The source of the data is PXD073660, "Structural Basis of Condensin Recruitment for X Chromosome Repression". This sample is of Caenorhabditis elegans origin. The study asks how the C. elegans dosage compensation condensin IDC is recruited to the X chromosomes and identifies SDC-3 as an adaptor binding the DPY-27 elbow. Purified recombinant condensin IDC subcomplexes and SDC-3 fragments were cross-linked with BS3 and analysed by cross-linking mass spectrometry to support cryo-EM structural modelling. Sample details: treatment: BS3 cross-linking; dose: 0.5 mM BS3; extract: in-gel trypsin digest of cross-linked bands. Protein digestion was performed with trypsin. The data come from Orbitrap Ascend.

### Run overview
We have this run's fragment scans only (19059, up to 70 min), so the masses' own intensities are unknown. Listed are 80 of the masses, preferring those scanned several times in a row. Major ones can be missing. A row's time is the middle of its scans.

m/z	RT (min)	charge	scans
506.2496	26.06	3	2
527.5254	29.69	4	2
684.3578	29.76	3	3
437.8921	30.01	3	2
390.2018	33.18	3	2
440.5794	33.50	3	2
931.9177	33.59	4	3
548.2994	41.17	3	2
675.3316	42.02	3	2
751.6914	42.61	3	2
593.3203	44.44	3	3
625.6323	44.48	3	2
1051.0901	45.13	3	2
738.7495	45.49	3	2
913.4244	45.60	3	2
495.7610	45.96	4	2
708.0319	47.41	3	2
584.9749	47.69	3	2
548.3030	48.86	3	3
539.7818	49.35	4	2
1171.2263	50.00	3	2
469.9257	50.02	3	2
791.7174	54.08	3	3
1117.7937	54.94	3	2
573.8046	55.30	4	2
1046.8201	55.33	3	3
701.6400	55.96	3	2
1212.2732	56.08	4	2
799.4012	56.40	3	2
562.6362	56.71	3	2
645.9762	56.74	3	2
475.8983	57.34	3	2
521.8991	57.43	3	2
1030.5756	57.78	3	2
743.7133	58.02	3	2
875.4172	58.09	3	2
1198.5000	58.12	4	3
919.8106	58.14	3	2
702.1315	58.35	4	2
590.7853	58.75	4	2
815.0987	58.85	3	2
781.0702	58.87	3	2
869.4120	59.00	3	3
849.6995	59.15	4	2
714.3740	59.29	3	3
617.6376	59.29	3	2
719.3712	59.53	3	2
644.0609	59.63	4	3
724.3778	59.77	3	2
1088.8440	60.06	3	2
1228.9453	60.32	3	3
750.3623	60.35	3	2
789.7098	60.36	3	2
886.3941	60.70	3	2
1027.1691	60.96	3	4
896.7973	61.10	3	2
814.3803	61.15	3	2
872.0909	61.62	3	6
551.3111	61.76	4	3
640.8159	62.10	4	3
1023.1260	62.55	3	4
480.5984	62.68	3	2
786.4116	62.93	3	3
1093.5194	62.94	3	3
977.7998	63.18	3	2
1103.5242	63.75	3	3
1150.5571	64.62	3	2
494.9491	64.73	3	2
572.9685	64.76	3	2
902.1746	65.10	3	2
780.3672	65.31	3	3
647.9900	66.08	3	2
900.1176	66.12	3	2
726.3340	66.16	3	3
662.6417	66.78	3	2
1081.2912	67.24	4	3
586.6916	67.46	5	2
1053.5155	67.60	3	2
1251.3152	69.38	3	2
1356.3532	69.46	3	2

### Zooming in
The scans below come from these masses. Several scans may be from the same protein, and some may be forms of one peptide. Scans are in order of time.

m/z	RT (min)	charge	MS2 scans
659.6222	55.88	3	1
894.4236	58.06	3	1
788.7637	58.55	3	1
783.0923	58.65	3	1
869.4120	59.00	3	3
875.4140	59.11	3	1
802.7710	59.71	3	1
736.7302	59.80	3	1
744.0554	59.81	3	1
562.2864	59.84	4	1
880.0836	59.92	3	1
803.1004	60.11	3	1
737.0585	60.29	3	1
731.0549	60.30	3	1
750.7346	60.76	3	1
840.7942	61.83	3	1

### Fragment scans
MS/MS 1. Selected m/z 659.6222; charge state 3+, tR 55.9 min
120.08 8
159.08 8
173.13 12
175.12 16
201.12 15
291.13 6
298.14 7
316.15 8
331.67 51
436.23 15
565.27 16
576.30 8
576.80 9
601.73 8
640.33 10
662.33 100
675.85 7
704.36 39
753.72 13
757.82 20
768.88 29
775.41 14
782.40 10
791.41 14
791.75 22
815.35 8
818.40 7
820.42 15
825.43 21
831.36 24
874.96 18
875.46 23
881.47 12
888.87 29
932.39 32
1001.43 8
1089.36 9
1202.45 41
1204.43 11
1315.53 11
Top candidate: LSDFGLDDDSDLPEFNR and a sodium ion in place of a proton (+21.982 Da), position not fixed by the fragments
Probability correct: 0.90
Fragment annotation: 120.08 (imm F); 173.13 (a2); 175.12 (y1); 201.12 (b2); 298.14 (b3-H2O); 316.15 (b3); 331.67 (y5^2); 436.23 (y3); 565.27 (y4); 662.33 (y5); 757.82 (y13^2); 775.41 (y6); 831.36 (y14^2); 888.87 (y15^2); 932.39 (y16^2); 1202.45 (b11); 1315.53 (b12)

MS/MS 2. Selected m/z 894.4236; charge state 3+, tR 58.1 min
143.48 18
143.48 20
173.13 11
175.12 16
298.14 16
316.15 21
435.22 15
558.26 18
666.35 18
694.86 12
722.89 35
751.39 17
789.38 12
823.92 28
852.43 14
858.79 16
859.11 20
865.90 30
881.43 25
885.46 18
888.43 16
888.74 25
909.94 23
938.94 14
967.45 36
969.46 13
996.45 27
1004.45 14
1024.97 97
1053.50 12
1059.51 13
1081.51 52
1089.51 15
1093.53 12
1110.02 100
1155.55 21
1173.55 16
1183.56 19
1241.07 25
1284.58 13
Top candidate: LSDFGLDDD(cam)SDLPEFNRFPPATR
Probability correct: 0.25
Other contenders: LSDFGLDD(cam)DSDLPEFNRFPPATR (0.15); LSDFGLDDDSD(cam)LPEFNRFPPATR (0.15); LSDFGLDDDSDLPE(cam)FNRFPPATR (0.10); none of these (0.35)
Too few site-determining ions to place the modification firmly.
Fragment annotation, assuming the first: 173.13 (a2); 175.12 (y1); 298.14 (b3-H2O); 316.15 (b3); 666.35 (y11^2); 722.89 (y12^2); 823.92 (y14^2); 888.74 (parent-NH3^3); 909.94 (y15^2); 967.45 (y16^2); 1024.97 (y17^2); 1081.51 (y18^2); 1110.02 (y19^2); 1183.56 (y20^2); 1241.07 (y21^2); 1284.58 (y22^2)

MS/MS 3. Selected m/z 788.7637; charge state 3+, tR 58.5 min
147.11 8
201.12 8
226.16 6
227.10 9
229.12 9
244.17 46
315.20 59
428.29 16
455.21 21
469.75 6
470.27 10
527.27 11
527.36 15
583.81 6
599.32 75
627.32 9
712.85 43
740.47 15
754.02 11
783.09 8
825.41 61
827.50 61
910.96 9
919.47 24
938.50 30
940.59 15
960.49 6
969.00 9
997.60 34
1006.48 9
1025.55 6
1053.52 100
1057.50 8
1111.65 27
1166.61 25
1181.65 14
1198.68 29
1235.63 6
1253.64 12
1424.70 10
Top candidate: RAEIEPEIDLSNGLSNVVIAPK
Probability correct: 0.99
Fragment annotation: 147.11 (y1); 201.12 (internal LS); 226.16 (y2-H2O); 227.10 (internal EP); 229.12 (internal ID); 244.17 (y2); 315.20 (y3); 428.29 (y4); 455.21 (internal PEID); 469.75 (b8^2); 470.27 (b4); 527.27 (b9^2); 527.36 (y5); 583.81 (b10^2); 599.32 (b5); 627.32 (b11^2); 712.85 (b13^2); 740.47 (y7); 783.09 (parent-NH3^3); 825.41 (b7); 827.50 (y8); 910.96 (b17-NH3^2); 919.47 (b17^2); 938.50 (b8); 940.59 (y9); 960.49 (b18-NH3^2); 969.00 (b18^2); 997.60 (y10); 1025.55 (b19^2); 1053.52 (b9); 1111.65 (y11); 1166.61 (b10); 1181.65 (y12-NH3); 1198.68 (y12); 1235.63 (b11-H2O); 1253.64 (b11); 1424.70 (b13)

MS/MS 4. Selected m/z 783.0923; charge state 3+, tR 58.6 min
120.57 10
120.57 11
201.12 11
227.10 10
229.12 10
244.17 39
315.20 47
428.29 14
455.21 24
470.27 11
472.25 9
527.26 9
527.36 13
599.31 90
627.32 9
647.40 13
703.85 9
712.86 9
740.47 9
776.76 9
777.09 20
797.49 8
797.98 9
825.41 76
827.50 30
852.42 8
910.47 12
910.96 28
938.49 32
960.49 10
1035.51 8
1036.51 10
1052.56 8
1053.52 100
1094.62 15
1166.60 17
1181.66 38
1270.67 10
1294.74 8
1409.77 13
Top candidate: RAEIEPEIDLSN(-nh3)GLSNVVIAPK
Probability correct: 0.35
Other contenders: none of these (0.65)
Fragment annotation: 201.12 (internal LS); 227.10 (internal EP); 229.12 (internal ID); 244.17 (y2); 315.20 (y3); 428.29 (y4); 455.21 (internal PEID); 470.27 (b4); 527.26 (b9^2); 527.36 (y5); 599.31 (b5); 627.32 (b11^2); 740.47 (y7); 777.09 (parent-H2O^3); 825.41 (b7); 827.50 (y8); 852.42 (b16-H2O^2); 910.96 (b17^2); 938.49 (b8); 960.49 (b18^2); 1035.51 (b9-H2O); 1036.51 (b9-H2O M+1); 1053.52 (b9); 1094.62 (y11); 1166.60 (b10); 1181.66 (y12); 1294.74 (y13); 1409.77 (y14)

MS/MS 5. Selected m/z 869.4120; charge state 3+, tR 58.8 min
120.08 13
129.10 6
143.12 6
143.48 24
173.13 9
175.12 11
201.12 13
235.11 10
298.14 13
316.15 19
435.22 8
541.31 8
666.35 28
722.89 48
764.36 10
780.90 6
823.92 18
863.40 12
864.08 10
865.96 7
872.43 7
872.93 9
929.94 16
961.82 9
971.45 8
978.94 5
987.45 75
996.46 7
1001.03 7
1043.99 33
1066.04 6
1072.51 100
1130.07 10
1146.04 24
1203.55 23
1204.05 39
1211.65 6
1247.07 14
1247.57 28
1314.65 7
Relative to scan 1, the neutral mass is about 629.37 Da heavier. The peaks in common include scan 1's b2, b3 and y1. Moved by the same mass, divided by the ion's charge: scan 1's y13^2 to 1072.51 (y19^2 here), y14^2 to 1146.04 (y20^2 here), y15^2 to 1203.55 (y21^2 here), y16^2 to 1247.07 (y22^2 here).
Top candidate: LSDFGLDDD(-h2o)SDLPEFNRFPPATR
Probability correct: 0.80
Other contenders: LSDFGLDD(-h2o)DSDLPEFNRFPPATR (0.05); none of these (0.15)
Too few site-determining ions to place the modification firmly.
Fragment annotation, assuming the first: 120.08 (imm F); 173.13 (a2); 175.12 (y1); 201.12 (b2); 298.14 (b3-H2O); 316.15 (b3); 541.31 (y5); 666.35 (y11^2); 722.89 (y12^2); 764.36 (y20^3); 823.92 (y14^2); 863.40 (parent-H2O^3); 872.43 (y15^2); 872.93 (y15^2 M+1); 929.94 (y16^2); 978.94 (y17-NH3^2); 987.45 (y17^2); 1043.99 (y18^2); 1072.51 (y19^2); 1146.04 (y20^2); 1203.55 (y21^2); 1204.05 (y21^2 M+1); 1247.07 (y22^2); 1247.57 (y22^2 M+1); 1314.65 (y11-NH3)

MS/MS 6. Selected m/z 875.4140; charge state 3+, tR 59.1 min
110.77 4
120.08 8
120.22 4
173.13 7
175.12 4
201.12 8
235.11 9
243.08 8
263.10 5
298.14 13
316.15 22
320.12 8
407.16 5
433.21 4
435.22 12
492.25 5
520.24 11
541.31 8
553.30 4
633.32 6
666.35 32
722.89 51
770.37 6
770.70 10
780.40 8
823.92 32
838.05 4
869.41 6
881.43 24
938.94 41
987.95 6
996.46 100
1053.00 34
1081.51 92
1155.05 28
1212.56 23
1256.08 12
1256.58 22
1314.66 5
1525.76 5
Against scan 1, this peptide measures about 647.38 Da heavier. The peaks in common include scan 1's b2, b3 and y1. Moved by the same mass, divided by the ion's charge: that scan's y13^2 to 1081.51 (y19^2 here), y14^2 to 1155.05 (y20^2 here), y15^2 to 1212.56 (y21^2 here), y16^2 to 1256.08 (y22^2 here).
Top candidate: LSDFGLDDDSDLPEFNRFPPATR
Probability correct: 0.99
Fragment annotation: 120.08 (imm F); 173.13 (a2); 175.12 (y1); 201.12 (b2); 235.11 (internal DF-CO); 263.10 (internal DF); 298.14 (b3-H2O); 316.15 (b3); 320.12 (internal DFG); 407.16 (internal SDFG); 433.21 (internal DFGL); 492.25 (a5); 520.24 (b5); 541.31 (y5); 553.30 (y9^2); 633.32 (b6); 666.35 (y11^2); 722.89 (y12^2); 770.37 (y20^3); 770.70 (y20^3 M+1); 780.40 (y13^2); 823.92 (y14^2); 869.41 (parent-H2O^3); 881.43 (y15^2); 938.94 (y16^2); 987.95 (y17-NH3^2); 996.46 (y17^2); 1053.00 (y18^2); 1081.51 (y19^2); 1155.05 (y20^2); 1212.56 (y21^2); 1256.08 (y22^2); 1256.58 (y22^2 M+1); 1314.66 (y11-NH3)

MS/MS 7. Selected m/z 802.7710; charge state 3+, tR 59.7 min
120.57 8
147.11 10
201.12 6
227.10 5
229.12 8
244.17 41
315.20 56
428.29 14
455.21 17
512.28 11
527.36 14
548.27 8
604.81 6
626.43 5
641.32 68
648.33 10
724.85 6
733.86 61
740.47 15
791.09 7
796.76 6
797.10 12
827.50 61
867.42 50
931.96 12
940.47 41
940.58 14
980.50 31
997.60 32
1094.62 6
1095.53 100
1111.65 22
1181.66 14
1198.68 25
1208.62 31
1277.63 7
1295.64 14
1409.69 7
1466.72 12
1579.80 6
Top candidate: (ac)-RAEIEPEIDLSNGLSNVVIAPK
Probability correct: 0.25
Other contenders: none of these (0.75)
Fragment annotation: 147.11 (y1); 201.12 (internal LS); 227.10 (internal EP); 229.12 (internal ID); 244.17 (y2); 315.20 (y3); 428.29 (y4); 455.21 (internal PEID); 512.28 (b4); 527.36 (y5); 548.27 (b9^2); 604.81 (b10^2); 626.43 (y6); 641.32 (b5); 648.33 (b11^2); 724.85 (b13-H2O^2); 733.86 (b13^2); 740.47 (y7); 796.76 (parent-H2O^3); 797.10 (parent-NH3^3); 827.50 (y8); 867.42 (b7); 931.96 (b17-NH3^2); 940.47 (b17^2); 940.58 (y9); 980.50 (b8); 997.60 (y10); 1094.62 (y11-NH3); 1095.53 (b9); 1111.65 (y11); 1181.66 (y12-NH3); 1198.68 (y12); 1208.62 (b10); 1277.63 (b11-H2O); 1295.64 (b11); 1409.69 (b12); 1466.72 (b13); 1579.80 (b14)

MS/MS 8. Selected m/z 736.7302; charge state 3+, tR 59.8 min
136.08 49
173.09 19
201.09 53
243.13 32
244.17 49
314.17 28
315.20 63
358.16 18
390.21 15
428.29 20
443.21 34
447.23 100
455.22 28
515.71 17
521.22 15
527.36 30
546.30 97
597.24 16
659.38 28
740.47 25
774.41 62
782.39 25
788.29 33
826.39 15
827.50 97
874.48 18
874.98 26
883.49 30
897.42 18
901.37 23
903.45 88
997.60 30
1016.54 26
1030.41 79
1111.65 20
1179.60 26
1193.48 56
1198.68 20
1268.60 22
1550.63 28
Against scan 3, this peptide measures about 156.10 Da lighter. Shared peaks include scan 3's y3, y4, y5, y7, y8, y10, y11 and y12. Shifted by that mass: that scan's b4 to 314.17 (b3 here), b5 to 443.21 (b4 here), b8 to 782.39 (b7 here), b9 to 897.42 (b8 here), b13 to 1268.60 (b12 here).
Top candidate: AEIEPEIDLSNGLSNVVIAPK
Probability correct: 0.99
Fragment annotation: 173.09 (a2); 201.09 (b2); 243.13 (internal EI); 244.17 (y2); 314.17 (b3); 315.20 (y3); 358.16 (internal EID); 428.29 (y4); 443.21 (b4); 455.22 (internal PEID); 527.36 (y5); 740.47 (y7); 782.39 (b7); 827.50 (y8); 874.48 (y17-H2O^2); 874.98 (y17-NH3^2); 883.49 (y17^2); 897.42 (b8); 997.60 (y10); 1111.65 (y11); 1198.68 (y12); 1268.60 (b12)
Likely also present: NPNEEGM(ox)LEYIEDIVGTNR, 3+, precursor 737.01. Ions: 390.21 (y3); 447.23 (y4); 546.30 (y5); 659.38 (y6); 774.41 (y7); 788.29 (b7); 901.37 (b8); 903.45 (y8); 1016.54 (y9); 1030.41 (b9); 1179.60 (y10); 1193.48 (b10); 1550.63 (b13)

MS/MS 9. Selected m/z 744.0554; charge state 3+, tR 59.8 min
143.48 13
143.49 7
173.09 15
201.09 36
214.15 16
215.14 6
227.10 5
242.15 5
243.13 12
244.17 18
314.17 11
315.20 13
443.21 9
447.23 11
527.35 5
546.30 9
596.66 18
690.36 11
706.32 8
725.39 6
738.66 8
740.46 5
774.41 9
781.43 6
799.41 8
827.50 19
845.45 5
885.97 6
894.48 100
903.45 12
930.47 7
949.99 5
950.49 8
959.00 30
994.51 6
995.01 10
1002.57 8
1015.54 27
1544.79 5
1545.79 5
Top candidate: AEIEPEIDLSNGLSNVVIAPK plus a sodium ion in place of a proton (+21.982 Da), site not determined
Probability correct: 0.40
Other contenders: none of these (0.60)
Fragment annotation: 173.09 (a2); 201.09 (b2); 215.14 (internal EI-CO); 227.10 (internal EP); 243.13 (internal EI); 244.17 (y2); 314.17 (b3); 315.20 (y3); 443.21 (b4); 527.35 (y5); 740.46 (y7); 781.43 (y15^2); 827.50 (y8); 885.97 (y17-NH3^2); 894.48 (y17^2); 949.99 (y18-H2O^2); 950.49 (y18-NH3^2); 959.00 (y18^2); 1015.54 (y19^2)

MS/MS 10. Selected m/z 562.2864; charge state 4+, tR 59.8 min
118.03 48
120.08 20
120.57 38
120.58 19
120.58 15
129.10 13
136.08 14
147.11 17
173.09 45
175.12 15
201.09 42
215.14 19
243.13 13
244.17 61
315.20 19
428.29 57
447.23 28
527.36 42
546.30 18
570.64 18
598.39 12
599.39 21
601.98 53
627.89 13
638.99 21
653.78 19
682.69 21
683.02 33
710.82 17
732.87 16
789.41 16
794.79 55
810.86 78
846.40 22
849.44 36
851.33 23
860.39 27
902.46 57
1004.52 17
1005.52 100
Top candidate: AEIEPEIDLSNGLSNVVIAPK with a calcium ion in place of two protons (+37.947 Da) (unlocalised)
Probability correct: 0.40
Other contenders: none of these (0.60)
Fragment annotation: 129.10 (y1-H2O); 147.11 (y1); 173.09 (a2); 201.09 (b2); 244.17 (y2); 315.20 (y3); 428.29 (y4); 527.36 (y5); 732.87 (y14^2); 789.41 (y15^2); 902.46 (y17^2)

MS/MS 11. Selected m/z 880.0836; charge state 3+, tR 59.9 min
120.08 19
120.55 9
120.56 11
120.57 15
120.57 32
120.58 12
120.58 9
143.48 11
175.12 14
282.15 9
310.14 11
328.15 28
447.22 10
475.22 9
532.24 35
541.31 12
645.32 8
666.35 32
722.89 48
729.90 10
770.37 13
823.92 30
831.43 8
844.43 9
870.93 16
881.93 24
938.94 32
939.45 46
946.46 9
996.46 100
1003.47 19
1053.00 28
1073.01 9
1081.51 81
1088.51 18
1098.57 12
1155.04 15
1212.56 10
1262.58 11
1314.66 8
Top candidate: no reliable match

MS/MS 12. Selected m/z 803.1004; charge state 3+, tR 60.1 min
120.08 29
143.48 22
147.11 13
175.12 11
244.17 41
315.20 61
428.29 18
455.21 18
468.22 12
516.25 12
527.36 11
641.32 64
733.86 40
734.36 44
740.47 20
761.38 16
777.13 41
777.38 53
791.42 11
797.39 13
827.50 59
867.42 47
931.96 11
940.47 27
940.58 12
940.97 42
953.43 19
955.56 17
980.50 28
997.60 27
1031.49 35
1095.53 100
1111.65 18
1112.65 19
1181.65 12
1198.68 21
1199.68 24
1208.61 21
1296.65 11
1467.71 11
Top candidate: (carb)-RAEIEPEIDLSNGLSNVVIAPK
Probability correct: 0.35
Other contenders: none of these (0.65)
Fragment annotation: 147.11 (y1); 244.17 (y2); 315.20 (y3); 428.29 (y4); 455.21 (internal PEID); 527.36 (y5); 734.36 (b13^2); 740.47 (y7); 827.50 (y8); 931.96 (b17-H2O^2); 940.58 (y9); 940.97 (b17^2); 997.60 (y10); 1111.65 (y11); 1112.65 (y11 M+1); 1181.65 (y12-NH3); 1198.68 (y12); 1199.68 (y12 M+1); 1296.65 (b11); 1467.71 (b13)

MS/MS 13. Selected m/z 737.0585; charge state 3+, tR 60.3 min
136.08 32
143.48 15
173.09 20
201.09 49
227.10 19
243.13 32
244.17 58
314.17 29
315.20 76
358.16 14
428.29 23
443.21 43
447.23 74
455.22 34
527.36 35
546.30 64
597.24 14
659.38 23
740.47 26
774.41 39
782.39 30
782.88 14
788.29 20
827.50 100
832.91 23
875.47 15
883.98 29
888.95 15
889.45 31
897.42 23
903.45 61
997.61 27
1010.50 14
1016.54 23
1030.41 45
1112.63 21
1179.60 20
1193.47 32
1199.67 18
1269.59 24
Against scan 8, the neutral mass is about 0.98 Da heavier. Recurring here: scan 8's b8, y2, y3, y4, y5, y7, y8 and y10. Moved by the same mass, divided by the ion's charge: scan 8's b12 to 1269.59, y11 to 1112.63, y12 to 1199.67, y17^2 to 883.98.
Top candidate: AEIEPEIDLSN(deam)GLSNVVIAPK
Probability correct: 0.99
Fragment annotation: 173.09 (a2); 201.09 (b2); 227.10 (internal EP); 243.13 (internal EI); 244.17 (y2); 314.17 (b3); 315.20 (y3); 358.16 (internal EID); 428.29 (y4); 443.21 (b4); 455.22 (internal PEID); 527.36 (y5); 740.47 (y7); 782.39 (b7); 827.50 (y8); 875.47 (y17-NH3^2); 883.98 (y17^2); 897.42 (b8); 997.61 (y10); 1010.50 (b9); 1112.63 (y11); 1199.67 (y12); 1269.59 (b12)

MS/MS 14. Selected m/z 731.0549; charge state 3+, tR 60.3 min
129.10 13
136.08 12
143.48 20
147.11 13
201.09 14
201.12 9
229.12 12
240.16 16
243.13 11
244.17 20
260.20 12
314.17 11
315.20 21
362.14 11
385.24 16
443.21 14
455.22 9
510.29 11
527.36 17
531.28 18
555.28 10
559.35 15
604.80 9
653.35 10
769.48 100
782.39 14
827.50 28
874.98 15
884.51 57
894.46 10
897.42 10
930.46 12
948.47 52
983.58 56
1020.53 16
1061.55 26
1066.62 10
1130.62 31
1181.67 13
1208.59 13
Compared with scan 8, this peptide measures about 17.03 Da lighter. The peaks in common include that scan's b3, b4, b7, b8, y2, y3, y5 and y8. Moved by the same mass, divided by the ion's charge: that scan's y12 to 1181.67, y17^2 to 874.98.
Top candidate: AEIEPEIDLSN(-nh3)GLSNVVIAPK
Probability correct: 0.70
Other contenders: none of these (0.30)
Fragment annotation: 129.10 (y1-H2O); 147.11 (y1); 201.09 (b2); 244.17 (y2); 314.17 (b3); 315.20 (y3); 443.21 (b4); 455.22 (internal PEID); 527.36 (y5); 782.39 (b7); 827.50 (y8); 874.98 (y17^2); 897.42 (b8); 1181.67 (y12)

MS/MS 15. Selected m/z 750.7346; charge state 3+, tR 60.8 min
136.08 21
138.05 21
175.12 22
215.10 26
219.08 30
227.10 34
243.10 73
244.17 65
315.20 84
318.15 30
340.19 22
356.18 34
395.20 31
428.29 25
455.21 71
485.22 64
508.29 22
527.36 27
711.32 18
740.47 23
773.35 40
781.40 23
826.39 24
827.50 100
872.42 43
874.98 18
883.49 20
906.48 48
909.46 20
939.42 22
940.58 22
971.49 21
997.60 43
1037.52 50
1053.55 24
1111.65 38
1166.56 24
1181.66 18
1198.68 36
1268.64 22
Compared with scan 8, the neutral mass is about 42.01 Da heavier. Shared peaks include that scan's y4, y5, y7, y8, y10, y11, y12 and y17^2. Moved by the same mass: scan 8's b2 to 243.10, b3 to 356.18, b4 to 485.22.
Top candidate: (ac)-AEIEPEIDLSNGLSNVVIAPK
Probability correct: 0.75
Other contenders: none of these (0.25)
Fragment annotation: 215.10 (a2); 227.10 (internal EP); 243.10 (b2); 244.17 (y2); 315.20 (y3); 340.19 (internal IEP); 356.18 (b3); 428.29 (y4); 455.21 (internal PEID); 485.22 (b4); 527.36 (y5); 711.32 (b6); 740.47 (y7); 827.50 (y8); 874.98 (y17-NH3^2); 883.49 (y17^2); 940.58 (y9); 997.60 (y10); 1111.65 (y11); 1181.66 (y12-NH3); 1198.68 (y12)

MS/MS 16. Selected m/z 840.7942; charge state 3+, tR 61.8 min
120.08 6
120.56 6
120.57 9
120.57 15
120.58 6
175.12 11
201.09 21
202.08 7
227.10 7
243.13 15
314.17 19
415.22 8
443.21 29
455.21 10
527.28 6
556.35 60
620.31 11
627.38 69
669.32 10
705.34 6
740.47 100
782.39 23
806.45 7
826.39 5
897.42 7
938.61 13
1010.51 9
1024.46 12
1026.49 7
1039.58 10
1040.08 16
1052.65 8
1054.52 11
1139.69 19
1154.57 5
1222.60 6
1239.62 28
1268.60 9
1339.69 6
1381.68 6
Against scan 8, the neutral mass is about 312.19 Da heavier. The peaks in common include that scan's b2, b3, b4, b7, b8 and b12. Shifted by that mass, divided by the ion's charge: scan 8's y3 to 627.38 (y5 here), y4 to 740.47 (y6 here), y7 to 1052.65 (y9 here), y8 to 1139.69 (y10 here), y17^2 to 1039.58 (y19^2 here).
Top candidate: AEIEPEIDLSNGLSNVVIAPK(fo)RK
Probability correct: 0.90
Fragment annotation: 201.09 (b2); 202.08 (internal SN); 227.10 (internal EP); 243.13 (internal EI); 314.17 (b3); 415.22 (a4); 443.21 (b4); 455.21 (internal PEID); 627.38 (y5); 740.47 (y6); 782.39 (b7); 897.42 (b8); 938.61 (y8); 1010.51 (b9); 1039.58 (y19^2); 1040.08 (y19^2 M+1); 1052.65 (y9); 1139.69 (y10); 1268.60 (b12); 1381.68 (b13)

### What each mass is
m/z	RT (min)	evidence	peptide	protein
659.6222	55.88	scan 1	LSDFGLDDDSDLPEFNR plus a sodium ion in place of a proton (+21.982 Da), site not determined	dpy-27
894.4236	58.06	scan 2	LSDFGLDDD(cam)SDLPEFNRFPPATR (only a guess)	dpy-27, if the peptide is right
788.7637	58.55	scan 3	RAEIEPEIDLSNGLSNVVIAPK	dpy-27
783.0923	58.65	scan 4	RAEIEPEIDLSN(-nh3)GLSNVVIAPK (only a guess)	dpy-27, if the peptide is right
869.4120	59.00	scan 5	LSDFGLDDD(-h2o)SDLPEFNRFPPATR (site uncertain)	dpy-27
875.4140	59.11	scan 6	LSDFGLDDDSDLPEFNRFPPATR	dpy-27
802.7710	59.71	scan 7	(ac)-RAEIEPEIDLSNGLSNVVIAPK (only a guess)	dpy-27, if the peptide is right
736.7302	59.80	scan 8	AEIEPEIDLSNGLSNVVIAPK	dpy-27
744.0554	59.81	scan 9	AEIEPEIDLSNGLSNVVIAPK, carrying a sodium ion in place of a proton (+21.982 Da) at an undetermined site (only a guess)	dpy-27, if the peptide is right
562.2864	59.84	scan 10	AEIEPEIDLSNGLSNVVIAPK + a calcium ion in place of two protons (+37.947 Da) (site open) (only a guess)	dpy-27, if the peptide is right
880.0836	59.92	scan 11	unknown	-
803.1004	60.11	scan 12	(carb)-RAEIEPEIDLSNGLSNVVIAPK (only a guess)	dpy-27, if the peptide is right
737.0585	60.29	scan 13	AEIEPEIDLSN(deam)GLSNVVIAPK	dpy-27
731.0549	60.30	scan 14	AEIEPEIDLSN(-nh3)GLSNVVIAPK (uncertain)	dpy-27, if the peptide is right
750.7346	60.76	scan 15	(ac)-AEIEPEIDLSNGLSNVVIAPK (uncertain)	dpy-27, if the peptide is right
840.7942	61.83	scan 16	AEIEPEIDLSNGLSNVVIAPK(fo)RK	dpy-27

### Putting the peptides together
- Scans 1, 3, 5, 6, 8, 13 and 16: 5 peptides of Chromosome condensation protein dpy-27 (dpy-27, P48996). These scans cover residues 1361-1384 and 1393-1415 of its 1469 residues. Scans 2, 4, 7, 9, 10, 12, 14 and 15 may belong here too.